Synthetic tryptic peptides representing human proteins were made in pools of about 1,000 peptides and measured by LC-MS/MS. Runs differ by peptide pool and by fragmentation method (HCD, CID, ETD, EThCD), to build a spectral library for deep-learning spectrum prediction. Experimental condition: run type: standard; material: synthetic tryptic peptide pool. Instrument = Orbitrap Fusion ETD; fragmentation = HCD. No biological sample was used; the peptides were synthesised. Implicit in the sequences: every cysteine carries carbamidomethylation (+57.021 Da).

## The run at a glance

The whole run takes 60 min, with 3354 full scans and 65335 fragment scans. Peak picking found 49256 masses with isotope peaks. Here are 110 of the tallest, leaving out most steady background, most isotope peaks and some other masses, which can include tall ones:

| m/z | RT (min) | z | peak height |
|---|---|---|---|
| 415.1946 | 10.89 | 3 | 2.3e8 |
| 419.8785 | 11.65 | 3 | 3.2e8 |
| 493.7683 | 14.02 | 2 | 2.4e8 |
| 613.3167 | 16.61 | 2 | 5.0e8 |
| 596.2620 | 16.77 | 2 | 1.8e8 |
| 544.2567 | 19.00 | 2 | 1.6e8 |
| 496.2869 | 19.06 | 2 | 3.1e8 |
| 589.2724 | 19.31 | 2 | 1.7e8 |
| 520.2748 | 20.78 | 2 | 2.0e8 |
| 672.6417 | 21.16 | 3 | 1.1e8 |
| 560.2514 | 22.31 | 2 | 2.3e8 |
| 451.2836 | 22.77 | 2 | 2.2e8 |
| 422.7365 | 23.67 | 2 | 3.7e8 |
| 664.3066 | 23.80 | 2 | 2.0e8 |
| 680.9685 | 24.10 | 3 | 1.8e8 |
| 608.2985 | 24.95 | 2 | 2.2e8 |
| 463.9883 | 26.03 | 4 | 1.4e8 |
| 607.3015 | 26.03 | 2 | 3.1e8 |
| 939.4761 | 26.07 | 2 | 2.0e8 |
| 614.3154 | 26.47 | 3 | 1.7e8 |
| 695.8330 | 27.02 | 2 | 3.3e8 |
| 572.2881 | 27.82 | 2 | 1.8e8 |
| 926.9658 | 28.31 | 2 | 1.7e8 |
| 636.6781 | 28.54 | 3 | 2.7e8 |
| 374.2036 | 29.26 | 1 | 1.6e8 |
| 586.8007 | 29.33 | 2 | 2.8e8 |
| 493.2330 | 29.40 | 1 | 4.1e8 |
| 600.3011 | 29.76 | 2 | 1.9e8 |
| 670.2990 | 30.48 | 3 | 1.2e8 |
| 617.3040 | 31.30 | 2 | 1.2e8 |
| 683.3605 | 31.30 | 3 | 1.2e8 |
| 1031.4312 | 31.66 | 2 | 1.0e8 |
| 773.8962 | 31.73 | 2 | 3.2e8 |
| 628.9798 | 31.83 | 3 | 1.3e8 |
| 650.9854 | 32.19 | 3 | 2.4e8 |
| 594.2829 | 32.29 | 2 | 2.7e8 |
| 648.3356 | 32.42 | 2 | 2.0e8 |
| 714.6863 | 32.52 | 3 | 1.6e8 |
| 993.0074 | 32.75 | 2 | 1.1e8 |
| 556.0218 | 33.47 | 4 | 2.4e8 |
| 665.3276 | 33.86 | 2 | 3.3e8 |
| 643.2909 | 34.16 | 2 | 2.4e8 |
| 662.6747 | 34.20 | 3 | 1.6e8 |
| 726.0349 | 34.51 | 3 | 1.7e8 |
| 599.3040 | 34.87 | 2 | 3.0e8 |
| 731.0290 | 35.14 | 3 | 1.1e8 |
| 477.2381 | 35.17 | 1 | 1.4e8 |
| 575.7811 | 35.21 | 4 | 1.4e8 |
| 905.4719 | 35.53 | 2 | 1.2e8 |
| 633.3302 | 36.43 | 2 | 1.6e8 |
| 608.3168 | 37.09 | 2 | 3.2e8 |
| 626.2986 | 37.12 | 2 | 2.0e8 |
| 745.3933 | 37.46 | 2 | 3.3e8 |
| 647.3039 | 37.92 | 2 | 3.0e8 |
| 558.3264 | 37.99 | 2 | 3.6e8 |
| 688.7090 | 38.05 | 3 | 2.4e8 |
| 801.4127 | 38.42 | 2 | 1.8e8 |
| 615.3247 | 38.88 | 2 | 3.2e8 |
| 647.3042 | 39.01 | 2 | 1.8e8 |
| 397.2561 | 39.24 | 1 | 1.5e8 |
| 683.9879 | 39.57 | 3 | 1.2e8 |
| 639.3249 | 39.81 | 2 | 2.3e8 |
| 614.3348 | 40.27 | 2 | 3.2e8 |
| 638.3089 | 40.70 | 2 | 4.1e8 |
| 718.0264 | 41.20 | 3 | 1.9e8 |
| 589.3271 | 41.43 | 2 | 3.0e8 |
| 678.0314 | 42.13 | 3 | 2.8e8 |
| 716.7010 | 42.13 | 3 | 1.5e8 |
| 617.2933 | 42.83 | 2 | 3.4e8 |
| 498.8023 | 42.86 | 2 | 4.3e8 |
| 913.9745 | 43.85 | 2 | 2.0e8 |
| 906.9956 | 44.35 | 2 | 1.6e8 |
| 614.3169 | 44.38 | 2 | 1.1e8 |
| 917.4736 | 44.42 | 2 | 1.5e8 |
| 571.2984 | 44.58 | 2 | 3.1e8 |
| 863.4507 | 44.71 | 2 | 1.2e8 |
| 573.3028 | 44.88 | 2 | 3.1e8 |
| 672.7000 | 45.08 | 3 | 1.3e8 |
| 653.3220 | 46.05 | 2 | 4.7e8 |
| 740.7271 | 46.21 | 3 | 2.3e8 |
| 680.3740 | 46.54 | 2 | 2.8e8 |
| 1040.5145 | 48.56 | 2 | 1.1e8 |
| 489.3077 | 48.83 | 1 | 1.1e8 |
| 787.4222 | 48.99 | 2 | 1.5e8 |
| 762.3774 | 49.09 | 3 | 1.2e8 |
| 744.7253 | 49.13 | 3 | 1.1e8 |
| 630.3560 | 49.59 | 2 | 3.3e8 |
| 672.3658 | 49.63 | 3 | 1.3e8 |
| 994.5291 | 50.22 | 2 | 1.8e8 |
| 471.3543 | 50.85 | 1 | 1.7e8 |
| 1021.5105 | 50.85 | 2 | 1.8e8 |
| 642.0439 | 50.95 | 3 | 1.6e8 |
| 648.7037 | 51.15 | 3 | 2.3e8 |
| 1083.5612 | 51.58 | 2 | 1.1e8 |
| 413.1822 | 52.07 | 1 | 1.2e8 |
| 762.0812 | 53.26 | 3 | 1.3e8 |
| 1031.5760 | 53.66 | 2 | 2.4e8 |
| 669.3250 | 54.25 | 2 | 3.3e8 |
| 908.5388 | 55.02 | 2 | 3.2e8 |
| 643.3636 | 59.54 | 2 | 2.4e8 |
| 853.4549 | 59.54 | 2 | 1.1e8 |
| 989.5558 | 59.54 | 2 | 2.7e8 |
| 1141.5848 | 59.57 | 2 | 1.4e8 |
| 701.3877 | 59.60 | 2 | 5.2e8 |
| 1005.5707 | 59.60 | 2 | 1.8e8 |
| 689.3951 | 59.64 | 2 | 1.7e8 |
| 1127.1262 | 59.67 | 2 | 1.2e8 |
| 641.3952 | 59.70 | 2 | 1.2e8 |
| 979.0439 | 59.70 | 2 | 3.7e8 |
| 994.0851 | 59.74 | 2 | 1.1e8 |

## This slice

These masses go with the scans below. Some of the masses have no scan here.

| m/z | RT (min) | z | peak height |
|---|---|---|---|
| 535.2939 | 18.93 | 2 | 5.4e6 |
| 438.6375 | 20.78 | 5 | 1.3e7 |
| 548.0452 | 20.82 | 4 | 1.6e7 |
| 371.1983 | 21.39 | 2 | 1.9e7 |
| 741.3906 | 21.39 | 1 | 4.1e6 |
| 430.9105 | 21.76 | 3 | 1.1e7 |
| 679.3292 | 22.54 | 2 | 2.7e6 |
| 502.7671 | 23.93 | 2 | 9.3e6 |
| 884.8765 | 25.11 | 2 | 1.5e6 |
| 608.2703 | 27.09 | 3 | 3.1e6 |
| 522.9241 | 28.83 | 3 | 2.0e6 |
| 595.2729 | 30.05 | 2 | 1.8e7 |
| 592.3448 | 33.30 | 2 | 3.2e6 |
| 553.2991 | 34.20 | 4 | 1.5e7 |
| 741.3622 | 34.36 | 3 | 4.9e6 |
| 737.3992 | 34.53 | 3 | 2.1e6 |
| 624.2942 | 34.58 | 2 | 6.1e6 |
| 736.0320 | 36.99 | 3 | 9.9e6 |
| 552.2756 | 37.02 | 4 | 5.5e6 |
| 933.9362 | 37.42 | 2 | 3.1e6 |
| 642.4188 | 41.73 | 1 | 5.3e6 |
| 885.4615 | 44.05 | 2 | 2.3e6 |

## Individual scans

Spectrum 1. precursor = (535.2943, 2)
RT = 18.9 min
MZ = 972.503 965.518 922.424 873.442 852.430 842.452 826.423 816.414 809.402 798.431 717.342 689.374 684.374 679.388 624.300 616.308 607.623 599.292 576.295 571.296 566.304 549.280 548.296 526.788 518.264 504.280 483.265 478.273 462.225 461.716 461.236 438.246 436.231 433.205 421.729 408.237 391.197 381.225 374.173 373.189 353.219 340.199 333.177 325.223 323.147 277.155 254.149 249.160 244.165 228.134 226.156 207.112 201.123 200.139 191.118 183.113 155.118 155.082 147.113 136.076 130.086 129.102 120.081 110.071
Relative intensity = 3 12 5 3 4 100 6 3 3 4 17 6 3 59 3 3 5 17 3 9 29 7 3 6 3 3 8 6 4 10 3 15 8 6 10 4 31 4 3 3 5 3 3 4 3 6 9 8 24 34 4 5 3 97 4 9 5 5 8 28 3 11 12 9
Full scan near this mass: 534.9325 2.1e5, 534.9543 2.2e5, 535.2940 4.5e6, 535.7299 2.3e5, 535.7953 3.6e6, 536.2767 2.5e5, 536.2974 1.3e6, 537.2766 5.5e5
Proposed peptide: NLYLQGHPK (99%)
Peak labels:
H immonium: 110.071
y1-H2O: 129.102
y1-NH3: 130.086
Y immonium: 136.076
y1: 147.113
a2: 200.139
y2-H2O: 226.156
b2: 228.134
y2: 244.165
LY-CO internal: 249.160
LY internal: 277.155
QGH internal: 323.147
y6++: 340.199
b3-H2O: 373.189
b3-NH3: 374.173
y3: 381.225
b3: 391.197
y7++: 421.729
LQGH internal: 436.231
y4: 438.246
y8++: 478.273
b4: 504.280
y5-NH3: 549.280
y5: 566.304
y6: 679.388
a7: 798.431
b7: 826.423
y7: 842.452

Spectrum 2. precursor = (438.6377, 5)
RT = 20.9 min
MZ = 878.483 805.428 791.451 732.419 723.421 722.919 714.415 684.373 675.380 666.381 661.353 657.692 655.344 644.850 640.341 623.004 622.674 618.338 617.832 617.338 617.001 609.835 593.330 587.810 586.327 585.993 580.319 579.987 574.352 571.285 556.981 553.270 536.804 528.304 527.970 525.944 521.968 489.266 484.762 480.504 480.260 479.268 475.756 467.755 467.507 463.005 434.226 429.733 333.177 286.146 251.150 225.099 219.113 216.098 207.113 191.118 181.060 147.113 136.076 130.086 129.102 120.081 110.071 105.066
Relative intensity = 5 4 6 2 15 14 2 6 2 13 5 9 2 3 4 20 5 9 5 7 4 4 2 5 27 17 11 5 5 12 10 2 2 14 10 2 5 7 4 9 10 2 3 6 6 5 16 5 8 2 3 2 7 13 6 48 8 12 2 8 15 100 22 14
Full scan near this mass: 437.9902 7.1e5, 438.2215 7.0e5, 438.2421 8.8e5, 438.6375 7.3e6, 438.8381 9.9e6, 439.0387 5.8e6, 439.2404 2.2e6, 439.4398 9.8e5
Proposed peptide: AFSQSSHLLRHQIIHTGEK (99%)
Peak labels:
H immonium: 110.071
F immonium: 120.081
y1-H2O: 129.102
y1-NH3: 130.086
y1: 147.113
a2: 191.118
SQ internal: 216.098
b2: 219.113
SH internal: 225.099
HL internal: 251.150
y5++: 286.146
y3: 333.177
y4: 434.226
y13+++: 527.970
y13+++ M+1: 528.304
y5-H2O: 553.270
y14+++: 556.981
y5: 571.285
b15+++: 585.993
b15+++ M+1: 586.327
y10++: 609.835
y17+++: 657.692
y11++: 666.381
y6: 684.373
y12-NH3++: 714.415
y12++: 722.919
y12++ M+1: 723.421
y13++: 791.451
b15++: 878.483

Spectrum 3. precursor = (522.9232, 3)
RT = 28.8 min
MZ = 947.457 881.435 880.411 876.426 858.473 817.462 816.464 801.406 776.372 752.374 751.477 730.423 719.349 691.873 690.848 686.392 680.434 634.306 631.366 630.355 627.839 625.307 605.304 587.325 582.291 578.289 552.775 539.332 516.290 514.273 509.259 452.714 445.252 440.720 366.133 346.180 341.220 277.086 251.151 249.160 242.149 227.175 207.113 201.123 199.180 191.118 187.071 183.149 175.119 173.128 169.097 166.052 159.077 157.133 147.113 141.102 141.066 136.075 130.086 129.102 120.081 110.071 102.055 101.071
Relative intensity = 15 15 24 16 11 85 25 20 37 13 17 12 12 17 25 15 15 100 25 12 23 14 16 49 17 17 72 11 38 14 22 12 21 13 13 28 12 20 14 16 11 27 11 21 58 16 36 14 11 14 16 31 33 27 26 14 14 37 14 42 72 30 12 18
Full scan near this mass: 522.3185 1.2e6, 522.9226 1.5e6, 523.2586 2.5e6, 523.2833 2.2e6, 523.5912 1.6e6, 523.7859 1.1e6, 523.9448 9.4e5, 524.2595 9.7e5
Proposed peptide: GEIYSLQGHGFGSSK (99%)
Peak labels:
Q immonium: 101.071
E immonium: 102.055
H immonium: 110.071
F immonium: 120.081
y1-H2O: 129.102
y1-NH3: 130.086
Y immonium: 136.075
y1: 147.113
a2: 159.077
b2: 187.071
y9++: 452.714
y10++: 509.259
y11++: 552.775
y6: 582.291
y12-H2O++: 625.307
y12++: 634.306
y13++: 690.848
y7: 719.349
y8: 776.372

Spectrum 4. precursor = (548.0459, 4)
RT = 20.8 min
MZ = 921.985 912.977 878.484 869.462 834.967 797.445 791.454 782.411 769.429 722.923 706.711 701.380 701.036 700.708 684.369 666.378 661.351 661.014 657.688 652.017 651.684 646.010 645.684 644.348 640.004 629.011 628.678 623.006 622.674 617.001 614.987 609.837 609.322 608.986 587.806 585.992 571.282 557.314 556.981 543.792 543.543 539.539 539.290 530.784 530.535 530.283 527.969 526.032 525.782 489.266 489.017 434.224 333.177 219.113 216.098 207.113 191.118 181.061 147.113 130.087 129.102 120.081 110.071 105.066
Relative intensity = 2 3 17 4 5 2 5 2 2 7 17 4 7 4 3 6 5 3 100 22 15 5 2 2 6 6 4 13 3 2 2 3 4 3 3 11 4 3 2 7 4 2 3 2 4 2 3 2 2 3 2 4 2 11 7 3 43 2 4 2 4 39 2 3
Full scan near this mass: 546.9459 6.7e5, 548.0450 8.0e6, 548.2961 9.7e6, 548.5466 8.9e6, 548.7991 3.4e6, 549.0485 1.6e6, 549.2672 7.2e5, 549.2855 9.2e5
Same neutral mass as scan 2, in a different charge state and at about the same time. The peaks in common include scan 2's y6, y10++, y11++, y12++, y13++, y13+++, y14+++ and y17+++.
Proposed peptide: AFSQSSHLLRHQIIHTGEK (99%)
Peak labels:
H immonium: 110.071
F immonium: 120.081
y1-H2O: 129.102
y1-NH3: 130.087
y1: 147.113
a2: 191.118
SQ internal: 216.098
b2: 219.113
y3: 333.177
y4: 434.224
y13+++: 527.969
y18++++: 530.283
y18++++ M+1: 530.535
y18++++ M+2: 530.784
precursor-H2O++++: 543.543
precursor-NH3++++: 543.792
y14+++: 556.981
y14+++ M+1: 557.314
y5: 571.282
b15+++: 585.992
y10++: 609.837
y16+++: 628.678
y16+++ M+1: 629.011
y17+++: 657.688
y11++: 666.378
y6: 684.369
y18+++: 706.711
y12++: 722.923
y13++: 791.454
y7: 797.445
y14++: 834.967
b15-H2O++: 869.462
b15++: 878.484

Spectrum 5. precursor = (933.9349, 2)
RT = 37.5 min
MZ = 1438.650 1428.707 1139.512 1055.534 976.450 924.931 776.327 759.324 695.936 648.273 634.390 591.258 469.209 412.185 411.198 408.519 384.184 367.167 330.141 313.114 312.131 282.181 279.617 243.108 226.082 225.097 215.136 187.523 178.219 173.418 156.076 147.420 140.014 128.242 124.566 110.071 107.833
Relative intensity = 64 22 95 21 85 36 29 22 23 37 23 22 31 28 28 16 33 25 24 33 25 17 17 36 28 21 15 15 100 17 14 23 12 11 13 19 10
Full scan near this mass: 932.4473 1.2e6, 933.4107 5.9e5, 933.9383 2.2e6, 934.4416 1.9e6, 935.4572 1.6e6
Proposed peptide: QNSVGEIYSLQGHGFGSS (90%)
Peak labels:
H immonium: 110.071
b2-H2O: 225.097
b2-NH3: 226.082
b2: 243.108
b3-H2O: 312.131
b3-NH3: 313.114
b3: 330.141
b4-H2O: 411.198
b4-NH3: 412.185
b5-NH3: 469.209
y6: 591.258
y7: 648.273
y8: 776.327
precursor-H2O++: 924.931
y10: 976.450
y11: 1139.512
y14: 1438.650

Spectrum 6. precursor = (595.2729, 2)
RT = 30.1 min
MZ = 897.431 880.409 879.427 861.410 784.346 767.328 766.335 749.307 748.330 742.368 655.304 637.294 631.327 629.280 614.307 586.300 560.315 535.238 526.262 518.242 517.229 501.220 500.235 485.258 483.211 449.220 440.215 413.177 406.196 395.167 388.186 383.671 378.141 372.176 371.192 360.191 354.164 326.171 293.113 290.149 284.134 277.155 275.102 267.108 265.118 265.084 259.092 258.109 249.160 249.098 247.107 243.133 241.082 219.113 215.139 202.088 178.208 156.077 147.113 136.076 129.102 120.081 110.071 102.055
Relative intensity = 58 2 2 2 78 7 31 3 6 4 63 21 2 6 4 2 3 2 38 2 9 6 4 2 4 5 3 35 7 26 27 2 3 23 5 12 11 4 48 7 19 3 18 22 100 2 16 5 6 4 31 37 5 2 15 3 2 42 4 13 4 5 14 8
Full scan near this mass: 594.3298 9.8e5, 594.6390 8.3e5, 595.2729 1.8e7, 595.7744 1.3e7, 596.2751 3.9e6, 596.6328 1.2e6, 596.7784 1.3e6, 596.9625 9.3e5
Proposed peptide: EYLEEIEQH (99%)
Peak labels:
a1: 102.055
H immonium: 110.071
Y immonium: 136.076
y1: 156.077
LE-CO internal: 215.139
EE-H2O internal: 241.082
LE internal: 243.133
YL-CO internal: 249.160
EQ internal: 258.109
EE internal: 259.092
a2: 265.118
y2-NH3: 267.108
b2-H2O: 275.102
YL internal: 277.155
y2: 284.134
b2: 293.113
LEE-H2O internal: 354.164
IEQ internal: 371.192
LEE internal: 372.176
y6-H2O++: 383.671
b3-H2O: 388.186
y3-H2O: 395.167
b3: 406.196
y3: 413.177
y7-H2O++: 440.215
y7++: 449.220
LEEI internal: 485.258
EIEQ internal: 500.235
EEIE internal: 501.220
b4-H2O: 517.229
y4: 526.262
b4: 535.238
y5-H2O: 637.294
y5: 655.304
y6-H2O: 766.335
y6-H2O M+1: 767.328
y6: 784.346
y7-H2O: 879.427
y7-NH3: 880.409
y7: 897.431

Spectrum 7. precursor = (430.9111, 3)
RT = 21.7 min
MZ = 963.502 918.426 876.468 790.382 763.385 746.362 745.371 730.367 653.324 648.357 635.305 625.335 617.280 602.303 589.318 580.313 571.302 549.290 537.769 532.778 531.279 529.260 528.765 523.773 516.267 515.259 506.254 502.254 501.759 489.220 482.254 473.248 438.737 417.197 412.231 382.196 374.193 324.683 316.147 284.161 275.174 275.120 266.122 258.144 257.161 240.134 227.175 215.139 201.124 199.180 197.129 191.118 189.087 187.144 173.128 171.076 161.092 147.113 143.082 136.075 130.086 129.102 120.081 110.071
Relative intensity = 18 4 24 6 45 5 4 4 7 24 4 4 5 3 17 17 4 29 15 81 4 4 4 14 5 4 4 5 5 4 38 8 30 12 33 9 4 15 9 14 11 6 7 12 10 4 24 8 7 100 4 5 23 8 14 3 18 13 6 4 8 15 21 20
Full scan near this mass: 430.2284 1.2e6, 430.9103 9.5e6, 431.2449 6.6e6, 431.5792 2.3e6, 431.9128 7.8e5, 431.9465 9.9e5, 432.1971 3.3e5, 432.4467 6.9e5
Proposed peptide: LLTSLDVHHQK (99%)
Peak labels:
H immonium: 110.071
y1-H2O: 129.102
y1-NH3: 130.086
y1: 147.113
TS-CO internal: 161.092
TS-H2O internal: 171.076
SL-CO internal: 173.128
LT-CO internal: 187.144
TS internal: 189.087
LT-H2O internal: 197.129
a2: 199.180
SL internal: 201.124
LT internal: 215.139
b2: 227.175
y2-H2O: 257.161
y2-NH3: 258.144
HQ internal: 266.122
HH internal: 275.120
y2: 275.174
SLD internal: 316.147
y5++: 324.683
VHH internal: 374.193
y6++: 382.196
y3: 412.231
TSLD internal: 417.197
y7++: 438.737
y8-H2O++: 473.248
y8++: 482.254
DVHH internal: 489.220
VHHQ internal: 502.254
y9-H2O++: 523.773
y4-H2O: 531.279
y9++: 532.778
y4: 549.290
y10-H2O++: 580.313
y10++: 589.318
y5: 648.357
y6-H2O: 745.371
y6-NH3: 746.362
y6: 763.385
y7: 876.468
y8: 963.502

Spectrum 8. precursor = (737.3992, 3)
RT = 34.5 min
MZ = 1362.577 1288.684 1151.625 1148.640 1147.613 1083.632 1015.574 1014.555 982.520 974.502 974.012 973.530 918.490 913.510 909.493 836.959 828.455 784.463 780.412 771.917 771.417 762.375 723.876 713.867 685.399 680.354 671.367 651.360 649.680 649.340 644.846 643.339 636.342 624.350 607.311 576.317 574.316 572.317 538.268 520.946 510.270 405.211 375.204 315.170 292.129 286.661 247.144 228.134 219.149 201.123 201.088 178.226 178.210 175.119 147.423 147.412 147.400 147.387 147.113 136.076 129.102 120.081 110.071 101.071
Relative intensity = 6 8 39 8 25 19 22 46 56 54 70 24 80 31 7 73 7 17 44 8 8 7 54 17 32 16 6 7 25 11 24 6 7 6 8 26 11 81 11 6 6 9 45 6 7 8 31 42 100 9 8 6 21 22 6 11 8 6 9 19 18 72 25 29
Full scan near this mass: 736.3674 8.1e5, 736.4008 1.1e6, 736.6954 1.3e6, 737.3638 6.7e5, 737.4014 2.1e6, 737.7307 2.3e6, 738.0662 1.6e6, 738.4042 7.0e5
Proposed peptide: FVQYLISAHHTEVLPTAQR (99%)
Peak labels:
Q immonium: 101.071
H immonium: 110.071
F immonium: 120.081
Y immonium: 136.076
y1: 175.119
IS internal: 201.123
a2: 219.149
VQ internal: 228.134
b2: 247.144
y5++: 286.661
QY internal: 292.129
b3: 375.204
QYL internal: 405.211
a4: 510.270
b4: 538.268
y5: 572.317
y10++: 576.317
y11++: 644.846
b11++: 649.340
b5: 651.360
y12-H2O++: 671.367
y12++: 680.354
y6: 685.399
b12++: 713.867
y13++: 723.876
y14-H2O++: 771.417
y14-NH3++: 771.917
y14++: 780.412
y7: 784.463
y15-NH3++: 828.455
y15++: 836.959
y16-H2O++: 909.493
y8: 913.510
y16++: 918.490
y17-H2O++: 973.530
y17-NH3++: 974.012
y17-NH3++ M+1: 974.502
y17++: 982.520
y9: 1014.555
y9 M+1: 1015.574
y10: 1151.625
y11: 1288.684

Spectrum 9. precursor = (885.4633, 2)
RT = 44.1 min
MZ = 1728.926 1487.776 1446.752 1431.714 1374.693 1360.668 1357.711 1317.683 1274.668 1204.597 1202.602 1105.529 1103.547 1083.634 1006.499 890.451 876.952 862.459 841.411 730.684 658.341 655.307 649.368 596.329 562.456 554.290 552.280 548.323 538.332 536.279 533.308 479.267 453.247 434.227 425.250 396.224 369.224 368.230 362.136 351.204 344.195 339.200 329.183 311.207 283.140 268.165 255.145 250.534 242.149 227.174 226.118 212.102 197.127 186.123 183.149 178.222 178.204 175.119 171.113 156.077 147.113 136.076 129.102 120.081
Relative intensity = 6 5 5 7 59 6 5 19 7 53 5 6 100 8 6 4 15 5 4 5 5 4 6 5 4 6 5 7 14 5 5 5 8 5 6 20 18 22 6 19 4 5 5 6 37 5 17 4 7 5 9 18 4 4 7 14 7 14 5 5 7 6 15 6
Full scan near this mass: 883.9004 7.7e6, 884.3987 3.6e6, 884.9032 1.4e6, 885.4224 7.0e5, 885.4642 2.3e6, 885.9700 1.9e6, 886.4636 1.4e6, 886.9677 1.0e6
Proposed peptide: GPAGLGLTPSAWEASSLR (99%)
Peak labels:
GL internal: 171.113
y1: 175.119
b3: 226.118
AGL internal: 242.149
a4: 255.145
b4: 283.140
PAGL internal: 339.200
a5: 368.230
b5: 396.224
a6: 425.250
b6: 453.247
y5: 533.308
b7-H2O: 548.323
y10++: 552.280
b8-H2O: 649.368
precursor-NH3++: 876.952
y9: 1006.499
y10: 1103.547
y11: 1204.597
y12: 1317.683
y13: 1374.693
y14: 1487.776

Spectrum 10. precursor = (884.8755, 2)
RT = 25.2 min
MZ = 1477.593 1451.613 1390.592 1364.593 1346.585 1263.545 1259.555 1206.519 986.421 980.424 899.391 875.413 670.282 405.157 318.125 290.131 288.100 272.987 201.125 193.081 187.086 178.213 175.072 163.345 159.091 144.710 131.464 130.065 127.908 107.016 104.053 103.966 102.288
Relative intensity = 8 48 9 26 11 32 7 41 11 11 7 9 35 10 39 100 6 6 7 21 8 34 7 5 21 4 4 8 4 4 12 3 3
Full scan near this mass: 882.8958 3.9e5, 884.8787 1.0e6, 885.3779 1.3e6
Proposed peptide: MWSTGPEARDGDSSVSS (99%)
Peak labels:
M immonium: 104.053
W immonium: 159.091
y2-H2O: 175.072
y2: 193.081
a2: 290.131
b2: 318.125
b3: 405.157
y10: 980.424
y12: 1206.519
y13: 1263.545
y14-H2O: 1346.585
y14: 1364.593
y15: 1451.613
b14: 1477.593

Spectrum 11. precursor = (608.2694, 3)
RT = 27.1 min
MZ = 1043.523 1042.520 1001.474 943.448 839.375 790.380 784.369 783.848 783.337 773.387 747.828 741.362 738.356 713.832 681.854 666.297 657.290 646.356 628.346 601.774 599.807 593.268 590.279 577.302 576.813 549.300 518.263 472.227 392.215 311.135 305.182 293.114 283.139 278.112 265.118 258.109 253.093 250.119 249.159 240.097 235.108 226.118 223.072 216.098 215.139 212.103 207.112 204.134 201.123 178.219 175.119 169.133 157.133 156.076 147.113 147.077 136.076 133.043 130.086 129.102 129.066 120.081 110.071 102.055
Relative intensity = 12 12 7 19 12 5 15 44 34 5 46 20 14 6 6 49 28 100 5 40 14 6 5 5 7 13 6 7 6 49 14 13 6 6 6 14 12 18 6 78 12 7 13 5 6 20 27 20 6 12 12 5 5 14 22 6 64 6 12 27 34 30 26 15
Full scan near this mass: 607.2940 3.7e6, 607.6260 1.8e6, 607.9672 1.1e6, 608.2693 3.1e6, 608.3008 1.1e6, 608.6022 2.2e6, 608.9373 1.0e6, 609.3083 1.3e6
Proposed peptide: EQAYECVCHPPFTGK (99%)
Peak labels:
a1: 102.055
H immonium: 110.071
F immonium: 120.081
y1-H2O: 129.102
y1-NH3: 130.086
C(cam) immonium: 133.043
Y immonium: 136.076
y1: 147.113
y2: 204.134
AY-CO internal: 207.112
AY internal: 235.108
b2-H2O: 240.097
b2: 258.109
YE-CO internal: 265.118
YE internal: 293.114
y3: 305.182
b3-H2O: 311.135
y7++: 392.215
y8++: 472.227
y5: 549.300
y10-NH3++: 593.268
y10++: 601.774
y6-H2O: 628.346
y6: 646.356
y11-H2O++: 657.290
y11++: 666.297
y12++: 747.828
y8: 943.448
y9: 1042.520
y9 M+1: 1043.523

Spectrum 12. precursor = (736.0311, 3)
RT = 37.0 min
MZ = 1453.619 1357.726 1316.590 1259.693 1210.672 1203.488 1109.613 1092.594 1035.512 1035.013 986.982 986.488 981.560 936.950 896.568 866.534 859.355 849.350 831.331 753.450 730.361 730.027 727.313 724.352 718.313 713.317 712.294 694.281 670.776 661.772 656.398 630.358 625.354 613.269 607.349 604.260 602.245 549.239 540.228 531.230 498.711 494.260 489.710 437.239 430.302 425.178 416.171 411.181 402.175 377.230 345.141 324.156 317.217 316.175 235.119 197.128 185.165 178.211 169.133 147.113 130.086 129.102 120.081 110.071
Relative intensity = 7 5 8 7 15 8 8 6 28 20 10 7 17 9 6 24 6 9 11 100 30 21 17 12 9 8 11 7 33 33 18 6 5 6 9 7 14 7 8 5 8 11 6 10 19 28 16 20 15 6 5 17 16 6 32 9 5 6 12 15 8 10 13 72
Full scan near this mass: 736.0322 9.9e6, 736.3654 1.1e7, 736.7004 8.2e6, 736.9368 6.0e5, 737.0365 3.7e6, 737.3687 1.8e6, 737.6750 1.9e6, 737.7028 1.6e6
Proposed peptide: HPVMCSHFTQDLPPELGIK (99%)
Peak labels:
H immonium: 110.071
F immonium: 120.081
y1-H2O: 129.102
y1-NH3: 130.086
y1: 147.113
PV-CO internal: 169.133
PV internal: 197.128
b2: 235.119
b3-H2O: 316.175
y3: 317.217
PPE internal: 324.156
TQD internal: 345.141
y7++: 377.230
b7-H2O++: 416.171
b7++: 425.178
y4: 430.302
LPPE internal: 437.239
b8-H2O++: 489.710
PPELG internal: 494.260
b8++: 498.711
b9-H2O++: 540.228
b9++: 549.239
b10-H2O++: 604.260
PPELGI internal: 607.349
b10++: 613.269
y6: 656.398
b11-H2O++: 661.772
b11++: 670.776
b6-H2O: 694.281
b6: 712.294
b12-H2O++: 718.313
b12++: 727.313
precursor-H2O+++: 730.027
precursor-NH3+++: 730.361
y7: 753.450
b7-H2O: 831.331
b7: 849.350
y8: 866.534
y16++: 936.950
y9: 981.560
y17++: 986.488
y17++ M+1: 986.982
y18++: 1035.013
y18++ M+1: 1035.512
y10-NH3: 1092.594
y10: 1109.613
y11: 1210.672
y12: 1357.726
b12: 1453.619

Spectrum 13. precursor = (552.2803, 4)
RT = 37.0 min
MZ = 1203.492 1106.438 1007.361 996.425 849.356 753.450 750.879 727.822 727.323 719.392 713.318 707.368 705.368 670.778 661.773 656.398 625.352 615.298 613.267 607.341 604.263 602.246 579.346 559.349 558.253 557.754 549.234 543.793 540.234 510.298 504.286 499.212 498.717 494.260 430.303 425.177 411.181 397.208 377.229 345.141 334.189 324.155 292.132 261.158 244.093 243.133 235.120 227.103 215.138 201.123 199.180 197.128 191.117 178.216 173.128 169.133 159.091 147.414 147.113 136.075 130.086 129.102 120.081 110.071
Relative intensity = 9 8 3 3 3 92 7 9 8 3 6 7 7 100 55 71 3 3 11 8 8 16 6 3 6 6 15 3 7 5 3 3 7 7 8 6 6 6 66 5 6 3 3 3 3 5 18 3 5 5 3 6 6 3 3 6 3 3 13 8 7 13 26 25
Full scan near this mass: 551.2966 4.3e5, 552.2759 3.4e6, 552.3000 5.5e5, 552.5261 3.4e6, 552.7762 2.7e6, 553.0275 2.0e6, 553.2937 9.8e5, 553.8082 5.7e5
Same neutral mass as scan 12, in a different charge state and at about the same time. The peaks in common include scan 12's b10++, b11++, b12++, y1, y4, y6, y7 and y7++.
Proposed peptide: HPVMCSHFTQDLPPELGIK (90%)
Peak labels:
H immonium: 110.071
F immonium: 120.081
y1-H2O: 129.102
y1-NH3: 130.086
y1: 147.113
PV-CO internal: 169.133
PV internal: 197.128
EL-CO internal: 215.138
PE internal: 227.103
b2: 235.120
EL internal: 243.133
QD internal: 244.093
PPE internal: 324.155
b3: 334.189
TQD internal: 345.141
y7++: 377.229
PELG internal: 397.208
b7++: 425.177
y4: 430.303
PPELG internal: 494.260
b8++: 498.717
b8++ M+1: 499.212
PELGI internal: 510.298
b9-H2O++: 540.234
b9++: 549.234
y5: 559.349
b10-H2O++: 604.263
PPELGI internal: 607.341
b10++: 613.267
y6: 656.398
b11-H2O++: 661.773
b11++: 670.778
b12++: 727.323
b12++ M+1: 727.822
y7: 753.450
b7: 849.356
b8: 996.425

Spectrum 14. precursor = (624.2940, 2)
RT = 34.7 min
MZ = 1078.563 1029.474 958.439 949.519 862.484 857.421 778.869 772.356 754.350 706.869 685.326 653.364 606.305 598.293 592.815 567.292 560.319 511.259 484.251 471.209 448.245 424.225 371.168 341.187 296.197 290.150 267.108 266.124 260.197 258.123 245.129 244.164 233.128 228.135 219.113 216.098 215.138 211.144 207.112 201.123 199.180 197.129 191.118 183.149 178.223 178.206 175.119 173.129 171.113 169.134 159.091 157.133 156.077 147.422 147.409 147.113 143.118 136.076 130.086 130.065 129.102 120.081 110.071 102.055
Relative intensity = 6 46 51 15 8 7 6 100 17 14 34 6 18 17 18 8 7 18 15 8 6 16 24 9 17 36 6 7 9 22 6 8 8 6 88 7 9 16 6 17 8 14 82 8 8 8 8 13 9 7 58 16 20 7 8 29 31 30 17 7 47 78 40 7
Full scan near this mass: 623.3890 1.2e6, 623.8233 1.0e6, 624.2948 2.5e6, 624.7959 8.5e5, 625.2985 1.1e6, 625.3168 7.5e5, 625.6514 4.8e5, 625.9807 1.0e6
Proposed peptide: AFAWSSNLSQH (99%)
Peak labels:
H immonium: 110.071
F immonium: 120.081
y1: 156.077
W immonium: 159.091
LS-CO internal: 173.129
a2: 191.118
LS internal: 201.123
SQ internal: 216.098
b2: 219.113
NL internal: 228.135
AW internal: 258.123
y2-H2O: 266.124
y2-NH3: 267.108
b3: 290.150
y3: 371.168
y8-NH3++: 471.209
y4: 484.251
y5: 598.293
y6: 685.326
y7-H2O: 754.350
y7: 772.356
y8: 958.439
y9: 1029.474

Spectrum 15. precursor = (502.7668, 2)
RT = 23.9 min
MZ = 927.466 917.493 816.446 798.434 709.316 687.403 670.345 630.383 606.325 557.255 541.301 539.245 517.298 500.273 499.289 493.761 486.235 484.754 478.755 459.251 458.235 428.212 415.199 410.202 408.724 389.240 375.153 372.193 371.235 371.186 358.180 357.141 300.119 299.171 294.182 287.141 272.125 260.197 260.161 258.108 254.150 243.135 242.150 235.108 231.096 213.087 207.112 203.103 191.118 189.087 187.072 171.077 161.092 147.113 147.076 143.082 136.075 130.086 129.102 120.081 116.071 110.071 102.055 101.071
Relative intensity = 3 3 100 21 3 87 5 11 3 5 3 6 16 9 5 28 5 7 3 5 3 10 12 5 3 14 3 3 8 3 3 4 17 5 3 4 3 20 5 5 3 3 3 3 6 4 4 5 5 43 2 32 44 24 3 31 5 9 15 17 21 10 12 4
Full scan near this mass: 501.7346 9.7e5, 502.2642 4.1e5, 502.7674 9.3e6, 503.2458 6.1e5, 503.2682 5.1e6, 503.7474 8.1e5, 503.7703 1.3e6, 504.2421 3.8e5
Proposed peptide: STEGLQELK (99%)
Peak labels:
Q immonium: 101.071
E immonium: 102.055
y1-H2O: 129.102
y1-NH3: 130.086
y1: 147.113
a2: 161.092
b2-H2O: 171.077
EG internal: 187.072
b2: 189.087
TE-CO internal: 203.103
TE-H2O internal: 213.087
TE internal: 231.096
LQ internal: 242.150
EL internal: 243.135
QE internal: 258.108
y2: 260.197
GLQ internal: 299.171
b3-H2O: 300.119
b4-H2O: 357.141
y3-H2O: 371.235
b4: 375.153
y3: 389.240
y7++: 408.724
EGLQ internal: 428.212
y8++: 459.251
precursor-H2O++: 493.761
y4-H2O: 499.289
y4-NH3: 500.273
y4: 517.298
y5: 630.383
y6: 687.403
y7-H2O: 798.434
y7: 816.446
y8: 917.493

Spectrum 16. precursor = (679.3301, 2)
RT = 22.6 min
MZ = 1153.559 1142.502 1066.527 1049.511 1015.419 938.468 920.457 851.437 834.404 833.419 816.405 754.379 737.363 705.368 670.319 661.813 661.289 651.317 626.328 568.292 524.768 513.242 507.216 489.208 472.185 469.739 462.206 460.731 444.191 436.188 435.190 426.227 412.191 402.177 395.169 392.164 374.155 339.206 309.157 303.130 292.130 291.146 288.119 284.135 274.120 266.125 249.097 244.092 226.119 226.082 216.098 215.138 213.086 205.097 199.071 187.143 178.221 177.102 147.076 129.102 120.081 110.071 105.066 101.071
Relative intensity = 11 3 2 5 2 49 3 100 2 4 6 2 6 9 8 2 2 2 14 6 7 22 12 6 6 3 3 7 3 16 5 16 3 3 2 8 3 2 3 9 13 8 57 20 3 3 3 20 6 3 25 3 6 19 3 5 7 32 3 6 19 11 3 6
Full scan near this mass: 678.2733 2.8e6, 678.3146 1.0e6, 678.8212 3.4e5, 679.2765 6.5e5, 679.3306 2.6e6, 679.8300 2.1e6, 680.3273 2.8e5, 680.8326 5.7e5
Proposed peptide: GFSQSPQLTQHQ (99%)
Peak labels:
Q immonium: 101.071
H immonium: 110.071
F immonium: 120.081
y1: 147.076
a2: 177.102
LT-CO internal: 187.143
b2: 205.097
LT internal: 215.138
SQ internal: 216.098
PQ internal: 226.119
y2-H2O: 266.125
b3-H2O: 274.120
y2: 284.135
b3: 292.130
SQS internal: 303.130
PQL internal: 339.206
y3-NH3: 395.169
b4-H2O: 402.177
y3: 412.191
y7++: 426.227
y8-H2O++: 460.731
y8++: 469.739
b5-H2O: 489.208
b5: 507.216
y4: 513.242
y9-H2O++: 524.768
y5: 626.328
precursor-H2O++: 670.319
PQLTQH internal: 705.368
y6-NH3: 737.363
y6: 754.379
y7-H2O: 833.419
y7-NH3: 834.404
y7: 851.437
y8-H2O: 920.457
y8: 938.468
y9-NH3: 1049.511
y9: 1066.527
y10: 1153.559

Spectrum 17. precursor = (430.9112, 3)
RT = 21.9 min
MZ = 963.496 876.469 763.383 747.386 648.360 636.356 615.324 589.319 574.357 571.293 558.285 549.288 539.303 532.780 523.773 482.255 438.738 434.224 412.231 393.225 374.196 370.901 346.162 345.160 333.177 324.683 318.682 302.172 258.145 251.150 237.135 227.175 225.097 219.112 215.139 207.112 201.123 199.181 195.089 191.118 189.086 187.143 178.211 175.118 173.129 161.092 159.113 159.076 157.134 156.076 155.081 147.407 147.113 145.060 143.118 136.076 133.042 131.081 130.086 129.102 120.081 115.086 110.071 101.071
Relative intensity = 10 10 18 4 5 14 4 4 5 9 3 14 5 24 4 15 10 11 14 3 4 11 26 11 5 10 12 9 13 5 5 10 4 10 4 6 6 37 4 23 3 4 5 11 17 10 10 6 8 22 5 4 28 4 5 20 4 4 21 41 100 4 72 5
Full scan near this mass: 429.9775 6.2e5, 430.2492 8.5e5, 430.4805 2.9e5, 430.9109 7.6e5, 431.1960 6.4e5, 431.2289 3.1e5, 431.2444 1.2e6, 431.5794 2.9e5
Same precursor as scan 7 and at about the same time. The peaks in common include that scan's y5++, y6, y7, y7++, y8, y8++, y9++ and y10++.
Proposed peptide: LLTSLDVHHQK (99%)
Peak labels:
Q immonium: 101.071
H immonium: 110.071
y1-H2O: 129.102
y1-NH3: 130.086
y1: 147.113
a2: 199.181
b2: 227.175
y2-NH3: 258.145
LTS internal: 302.172
y5++: 324.683
VHH internal: 374.196
y3: 412.231
y7++: 438.738
y8++: 482.255
y9-H2O++: 523.773
y9++: 532.780
y4: 549.288
y10++: 589.319
y5: 648.360
y6: 763.383
y7: 876.469
y8: 963.496

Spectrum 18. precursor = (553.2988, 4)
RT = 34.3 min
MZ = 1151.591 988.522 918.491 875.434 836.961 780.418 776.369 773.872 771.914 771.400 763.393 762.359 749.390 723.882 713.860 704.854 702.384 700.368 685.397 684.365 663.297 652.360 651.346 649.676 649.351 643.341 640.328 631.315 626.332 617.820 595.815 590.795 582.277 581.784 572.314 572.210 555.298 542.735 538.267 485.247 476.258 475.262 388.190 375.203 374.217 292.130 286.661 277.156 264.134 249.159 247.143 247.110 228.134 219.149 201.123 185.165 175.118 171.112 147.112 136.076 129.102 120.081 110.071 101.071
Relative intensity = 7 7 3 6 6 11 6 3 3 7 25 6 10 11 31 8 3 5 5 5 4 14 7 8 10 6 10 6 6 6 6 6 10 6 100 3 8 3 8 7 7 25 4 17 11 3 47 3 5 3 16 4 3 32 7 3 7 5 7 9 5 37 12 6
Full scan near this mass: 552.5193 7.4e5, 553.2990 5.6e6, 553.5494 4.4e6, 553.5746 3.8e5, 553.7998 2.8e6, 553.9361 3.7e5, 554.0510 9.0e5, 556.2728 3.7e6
Same neutral mass as scan 8, at another charge and at about the same time. Recurring here: scan 8's y1, y5, y5++, y6, y13++, y14++, y15++ and y16++.
Proposed peptide: FVQYLISAHHTEVLPTAQR (99%)
Peak labels:
Q immonium: 101.071
H immonium: 110.071
F immonium: 120.081
Y immonium: 136.076
y1: 175.118
IS internal: 201.123
a2: 219.149
VQ internal: 228.134
b2: 247.143
YL-CO internal: 249.159
QY-CO internal: 264.134
YL internal: 277.156
y5++: 286.661
QY internal: 292.130
y3: 374.217
b3: 375.203
y4: 475.262
y4 M+1: 476.258
b4: 538.267
y5: 572.314
b11-H2O++: 640.328
b5: 651.346
y6: 685.397
b12-H2O++: 704.854
b12++: 713.860
y13++: 723.882
b13++: 763.393
y14++: 780.418
y15++: 836.961
y16++: 918.491

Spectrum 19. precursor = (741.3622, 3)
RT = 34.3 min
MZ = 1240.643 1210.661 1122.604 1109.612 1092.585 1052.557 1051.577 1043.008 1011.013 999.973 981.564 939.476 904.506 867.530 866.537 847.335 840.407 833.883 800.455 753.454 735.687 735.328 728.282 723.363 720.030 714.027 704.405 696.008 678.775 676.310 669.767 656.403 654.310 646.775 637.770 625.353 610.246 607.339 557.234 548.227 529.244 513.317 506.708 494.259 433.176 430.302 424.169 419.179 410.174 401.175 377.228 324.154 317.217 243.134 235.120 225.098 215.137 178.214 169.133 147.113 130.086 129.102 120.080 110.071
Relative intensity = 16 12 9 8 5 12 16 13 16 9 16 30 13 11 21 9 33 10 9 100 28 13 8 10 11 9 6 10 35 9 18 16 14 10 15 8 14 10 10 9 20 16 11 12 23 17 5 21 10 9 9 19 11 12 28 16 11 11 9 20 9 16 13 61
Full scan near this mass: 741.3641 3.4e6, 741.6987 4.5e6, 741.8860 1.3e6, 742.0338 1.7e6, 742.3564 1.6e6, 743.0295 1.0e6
Against scan 13, this peptide measures about 15.97 Da heavier. Recurring here: scan 13's b2, y1, y4, y6, y7 and y7++. Moved by the same mass, divided by the ion's charge: scan 13's b8++ to 506.708, b9++ to 557.234, b11++ to 678.775.
Proposed peptide: HPVM(+15.99)CSHFTQDLPPELGIK (99%)
Peak labels:
H immonium: 110.071
F immonium: 120.080
y1-H2O: 129.102
y1-NH3: 130.086
y1: 147.113
EL-CO internal: 215.137
SH internal: 225.098
b2: 235.120
EL internal: 243.134
y3: 317.217
PPE internal: 324.154
y7++: 377.228
b7-H2O++: 424.169
y4: 430.302
b7++: 433.176
PPELG internal: 494.259
b8++: 506.708
b9-H2O++: 548.227
b9++: 557.234
PPELGI internal: 607.339
y6: 656.403
b11-H2O++: 669.767
b11++: 678.775
precursor-CH4SO+++: 720.030
b6: 728.282
b12++: 735.328
precursor-NH3+++: 735.687
y7: 753.454
b7-H2O: 847.335
y8: 866.537
y8 M+1: 867.530
y9: 981.564
y18-CH4SO++: 1011.013
y18++: 1043.008
y10-NH3: 1092.585
y10: 1109.612
y11: 1210.661

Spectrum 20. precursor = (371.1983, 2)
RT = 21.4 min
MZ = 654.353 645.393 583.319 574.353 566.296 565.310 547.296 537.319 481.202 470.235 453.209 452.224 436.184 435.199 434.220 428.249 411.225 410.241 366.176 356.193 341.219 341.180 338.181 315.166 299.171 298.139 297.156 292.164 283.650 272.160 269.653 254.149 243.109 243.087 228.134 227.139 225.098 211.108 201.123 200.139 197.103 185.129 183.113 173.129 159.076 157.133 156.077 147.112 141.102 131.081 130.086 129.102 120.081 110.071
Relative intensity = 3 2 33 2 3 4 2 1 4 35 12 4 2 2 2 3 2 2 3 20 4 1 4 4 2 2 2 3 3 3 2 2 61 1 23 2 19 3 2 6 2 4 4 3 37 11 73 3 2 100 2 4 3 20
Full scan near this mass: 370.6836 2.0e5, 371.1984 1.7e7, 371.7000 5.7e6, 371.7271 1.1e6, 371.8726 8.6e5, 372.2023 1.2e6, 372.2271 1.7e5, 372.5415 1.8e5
Proposed peptide: SALNLSH (99%)
Peak labels:
H immonium: 110.071
a2: 131.081
y1: 156.077
AL-CO internal: 157.133
b2: 159.076
LS-CO internal: 173.129
LS-H2O internal: 183.113
AL internal: 185.129
LN-CO internal: 200.139
LS internal: 201.123
y2-H2O: 225.098
LN internal: 228.134
y2: 243.109
b3-H2O: 254.149
b3: 272.160
y5-NH3++: 283.650
y5++: 292.164
NLS-H2O internal: 297.156
ALN internal: 299.171
NLS internal: 315.166
y3-H2O: 338.181
LNL internal: 341.219
y3: 356.193
LNLS internal: 428.249
y4-H2O: 452.224
y4-NH3: 453.209
y4: 470.235
y5-H2O: 565.310
y5-NH3: 566.296
y5: 583.319
y6: 654.353

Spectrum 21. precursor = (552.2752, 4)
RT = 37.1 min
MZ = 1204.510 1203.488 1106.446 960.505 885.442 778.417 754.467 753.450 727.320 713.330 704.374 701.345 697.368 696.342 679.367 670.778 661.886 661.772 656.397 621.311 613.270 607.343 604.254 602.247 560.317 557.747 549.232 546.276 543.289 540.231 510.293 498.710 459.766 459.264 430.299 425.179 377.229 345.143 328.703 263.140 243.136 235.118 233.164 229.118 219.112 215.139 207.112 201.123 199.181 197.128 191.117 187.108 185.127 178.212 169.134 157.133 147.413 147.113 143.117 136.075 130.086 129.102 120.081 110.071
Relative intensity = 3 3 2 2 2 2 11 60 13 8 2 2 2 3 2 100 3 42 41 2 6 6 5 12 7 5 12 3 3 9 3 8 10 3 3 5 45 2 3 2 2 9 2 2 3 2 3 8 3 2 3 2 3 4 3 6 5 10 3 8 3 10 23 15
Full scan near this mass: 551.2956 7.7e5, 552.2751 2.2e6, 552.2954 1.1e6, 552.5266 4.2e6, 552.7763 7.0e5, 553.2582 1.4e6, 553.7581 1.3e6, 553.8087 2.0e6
The same neutral mass as scan 12, in a different charge state and at about the same time. Recurring here: that scan's b10++, b11++, b12++, y1, y4, y6, y7 and y7++.
Proposed peptide: HPVMCSHFTQDLPPELGIK (99%)
Peak labels:
H immonium: 110.071
F immonium: 120.081
y1-H2O: 129.102
y1-NH3: 130.086
y1: 147.113
PV-CO internal: 169.134
PV internal: 197.128
DL-CO internal: 201.123
EL-CO internal: 215.139
DL internal: 229.118
b2: 235.118
EL internal: 243.136
y6++: 328.703
TQD internal: 345.143
y7++: 377.229
b7++: 425.179
y4: 430.299
b8++: 498.710
PELGI internal: 510.293
b9-H2O++: 540.231
b9++: 549.232
b10-H2O++: 604.254
PPELGI internal: 607.343
b10++: 613.270
y6: 656.397
b11-H2O++: 661.772
b11++: 670.778
y12++: 679.367
b12++: 727.320
y7: 753.450
y7 M+1: 754.467

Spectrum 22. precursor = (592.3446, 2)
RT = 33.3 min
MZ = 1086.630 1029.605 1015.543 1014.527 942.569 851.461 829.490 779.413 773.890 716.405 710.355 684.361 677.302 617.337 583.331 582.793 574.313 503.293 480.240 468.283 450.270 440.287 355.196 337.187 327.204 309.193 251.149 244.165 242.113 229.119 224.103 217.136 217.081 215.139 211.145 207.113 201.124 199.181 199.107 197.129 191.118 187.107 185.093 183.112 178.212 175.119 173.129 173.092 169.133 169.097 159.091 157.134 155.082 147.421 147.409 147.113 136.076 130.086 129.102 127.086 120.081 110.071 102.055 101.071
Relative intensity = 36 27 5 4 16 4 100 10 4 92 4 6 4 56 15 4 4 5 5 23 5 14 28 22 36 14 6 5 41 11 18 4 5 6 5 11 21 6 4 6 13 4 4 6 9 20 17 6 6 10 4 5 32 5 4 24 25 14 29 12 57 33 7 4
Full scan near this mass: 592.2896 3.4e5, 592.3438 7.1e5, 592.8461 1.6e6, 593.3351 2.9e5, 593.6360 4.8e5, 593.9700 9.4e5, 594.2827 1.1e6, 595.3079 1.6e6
Proposed peptide: PGSILVNTNLR (99%)
Peak labels:
a2: 127.086
b2: 155.082
SI-CO internal: 173.129
y1: 175.119
SI-H2O internal: 183.112
SI internal: 201.124
b3-H2O: 224.103
b3: 242.113
a4: 327.204
b4-H2O: 337.187
b4: 355.196
a5: 440.287
b5-H2O: 450.270
b5: 468.283
y4: 503.293
y5: 617.337
y6: 716.405
y7: 829.490
y8: 942.569
y9: 1029.605
y10: 1086.630

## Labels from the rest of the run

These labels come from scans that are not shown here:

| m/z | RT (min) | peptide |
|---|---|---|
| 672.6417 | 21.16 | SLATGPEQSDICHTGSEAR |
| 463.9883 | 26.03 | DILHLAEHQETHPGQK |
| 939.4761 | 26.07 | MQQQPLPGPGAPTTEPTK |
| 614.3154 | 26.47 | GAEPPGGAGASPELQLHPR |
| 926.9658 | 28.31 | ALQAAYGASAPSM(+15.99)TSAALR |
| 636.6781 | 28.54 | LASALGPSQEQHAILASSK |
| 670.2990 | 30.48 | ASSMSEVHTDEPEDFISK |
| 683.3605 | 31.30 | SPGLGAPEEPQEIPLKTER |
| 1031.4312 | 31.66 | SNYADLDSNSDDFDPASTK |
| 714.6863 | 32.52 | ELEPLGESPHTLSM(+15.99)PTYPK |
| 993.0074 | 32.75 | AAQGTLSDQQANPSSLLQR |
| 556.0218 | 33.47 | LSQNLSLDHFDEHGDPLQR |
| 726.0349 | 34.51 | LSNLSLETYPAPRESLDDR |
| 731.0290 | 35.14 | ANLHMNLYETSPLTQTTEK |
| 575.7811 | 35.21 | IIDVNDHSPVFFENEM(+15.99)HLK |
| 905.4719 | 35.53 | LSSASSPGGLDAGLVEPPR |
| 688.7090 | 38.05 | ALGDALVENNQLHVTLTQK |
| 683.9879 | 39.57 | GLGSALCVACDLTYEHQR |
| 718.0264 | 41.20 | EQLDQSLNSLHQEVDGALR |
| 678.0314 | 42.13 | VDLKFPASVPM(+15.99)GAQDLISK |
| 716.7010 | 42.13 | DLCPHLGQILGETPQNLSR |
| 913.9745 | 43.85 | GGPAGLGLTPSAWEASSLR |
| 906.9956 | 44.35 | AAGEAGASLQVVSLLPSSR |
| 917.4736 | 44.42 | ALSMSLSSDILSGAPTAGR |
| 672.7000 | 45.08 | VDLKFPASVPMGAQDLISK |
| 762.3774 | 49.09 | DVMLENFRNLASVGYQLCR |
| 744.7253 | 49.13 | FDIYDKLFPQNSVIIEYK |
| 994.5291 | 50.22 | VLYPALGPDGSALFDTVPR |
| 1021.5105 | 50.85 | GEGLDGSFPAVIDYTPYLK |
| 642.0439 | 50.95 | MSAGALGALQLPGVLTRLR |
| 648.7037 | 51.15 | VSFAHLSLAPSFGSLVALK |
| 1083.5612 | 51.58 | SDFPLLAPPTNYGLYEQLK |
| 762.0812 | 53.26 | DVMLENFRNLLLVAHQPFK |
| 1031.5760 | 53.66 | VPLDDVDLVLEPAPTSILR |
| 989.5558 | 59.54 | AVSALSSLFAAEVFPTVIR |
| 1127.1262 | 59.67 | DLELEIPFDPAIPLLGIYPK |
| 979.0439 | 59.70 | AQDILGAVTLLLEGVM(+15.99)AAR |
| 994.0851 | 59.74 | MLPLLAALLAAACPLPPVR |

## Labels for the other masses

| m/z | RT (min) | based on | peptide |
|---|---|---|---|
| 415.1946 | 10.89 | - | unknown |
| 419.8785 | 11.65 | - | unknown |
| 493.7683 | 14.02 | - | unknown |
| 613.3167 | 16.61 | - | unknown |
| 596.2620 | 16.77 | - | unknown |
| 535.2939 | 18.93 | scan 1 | NLYLQGHPK |
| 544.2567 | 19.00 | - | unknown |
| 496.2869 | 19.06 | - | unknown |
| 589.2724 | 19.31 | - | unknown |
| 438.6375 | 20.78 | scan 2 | AFSQSSHLLRHQIIHTGEK |
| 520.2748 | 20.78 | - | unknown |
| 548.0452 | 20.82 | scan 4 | AFSQSSHLLRHQIIHTGEK |
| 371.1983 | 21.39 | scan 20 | SALNLSH |
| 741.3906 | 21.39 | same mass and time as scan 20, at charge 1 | SALNLSH |
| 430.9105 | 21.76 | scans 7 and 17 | LLTSLDVHHQK |
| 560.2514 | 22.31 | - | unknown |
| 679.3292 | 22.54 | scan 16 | GFSQSPQLTQHQ |
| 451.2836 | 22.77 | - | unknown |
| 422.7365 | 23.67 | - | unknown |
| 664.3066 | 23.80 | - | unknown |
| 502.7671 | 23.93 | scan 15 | STEGLQELK |
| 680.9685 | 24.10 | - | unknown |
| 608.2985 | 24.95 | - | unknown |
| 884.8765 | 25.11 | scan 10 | MWSTGPEARDGDSSVSS |
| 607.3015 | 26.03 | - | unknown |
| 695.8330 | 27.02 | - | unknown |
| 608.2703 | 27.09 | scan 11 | EQAYECVCHPPFTGK |
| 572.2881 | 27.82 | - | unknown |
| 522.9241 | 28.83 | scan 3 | GEIYSLQGHGFGSSK |
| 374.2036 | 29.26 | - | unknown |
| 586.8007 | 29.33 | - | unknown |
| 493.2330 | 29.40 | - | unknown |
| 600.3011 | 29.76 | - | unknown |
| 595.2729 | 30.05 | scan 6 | EYLEEIEQH |
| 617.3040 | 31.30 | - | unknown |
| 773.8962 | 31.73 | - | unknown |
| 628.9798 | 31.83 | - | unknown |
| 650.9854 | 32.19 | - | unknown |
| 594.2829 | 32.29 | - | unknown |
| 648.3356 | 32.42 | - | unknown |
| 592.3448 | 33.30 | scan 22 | PGSILVNTNLR |
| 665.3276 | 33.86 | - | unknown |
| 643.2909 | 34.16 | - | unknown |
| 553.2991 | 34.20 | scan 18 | FVQYLISAHHTEVLPTAQR |
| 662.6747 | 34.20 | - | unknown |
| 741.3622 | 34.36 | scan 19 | HPVM(+15.99)CSHFTQDLPPELGIK |
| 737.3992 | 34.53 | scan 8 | FVQYLISAHHTEVLPTAQR |
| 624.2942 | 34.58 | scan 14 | AFAWSSNLSQH |
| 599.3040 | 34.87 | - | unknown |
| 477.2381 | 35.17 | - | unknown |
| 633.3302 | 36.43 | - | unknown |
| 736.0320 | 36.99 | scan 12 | HPVMCSHFTQDLPPELGIK |
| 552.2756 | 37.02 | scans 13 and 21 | HPVMCSHFTQDLPPELGIK |
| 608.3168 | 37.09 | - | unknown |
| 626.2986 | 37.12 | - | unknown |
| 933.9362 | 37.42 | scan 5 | QNSVGEIYSLQGHGFGSS |
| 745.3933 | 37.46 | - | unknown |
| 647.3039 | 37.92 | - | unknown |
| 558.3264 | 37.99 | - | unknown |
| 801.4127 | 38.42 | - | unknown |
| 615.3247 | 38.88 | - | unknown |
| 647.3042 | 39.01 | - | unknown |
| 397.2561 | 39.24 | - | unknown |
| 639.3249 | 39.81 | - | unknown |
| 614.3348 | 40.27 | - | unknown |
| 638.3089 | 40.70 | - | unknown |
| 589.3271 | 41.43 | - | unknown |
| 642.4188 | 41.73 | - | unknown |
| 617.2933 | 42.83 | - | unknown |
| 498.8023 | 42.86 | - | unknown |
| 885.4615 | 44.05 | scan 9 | GPAGLGLTPSAWEASSLR |
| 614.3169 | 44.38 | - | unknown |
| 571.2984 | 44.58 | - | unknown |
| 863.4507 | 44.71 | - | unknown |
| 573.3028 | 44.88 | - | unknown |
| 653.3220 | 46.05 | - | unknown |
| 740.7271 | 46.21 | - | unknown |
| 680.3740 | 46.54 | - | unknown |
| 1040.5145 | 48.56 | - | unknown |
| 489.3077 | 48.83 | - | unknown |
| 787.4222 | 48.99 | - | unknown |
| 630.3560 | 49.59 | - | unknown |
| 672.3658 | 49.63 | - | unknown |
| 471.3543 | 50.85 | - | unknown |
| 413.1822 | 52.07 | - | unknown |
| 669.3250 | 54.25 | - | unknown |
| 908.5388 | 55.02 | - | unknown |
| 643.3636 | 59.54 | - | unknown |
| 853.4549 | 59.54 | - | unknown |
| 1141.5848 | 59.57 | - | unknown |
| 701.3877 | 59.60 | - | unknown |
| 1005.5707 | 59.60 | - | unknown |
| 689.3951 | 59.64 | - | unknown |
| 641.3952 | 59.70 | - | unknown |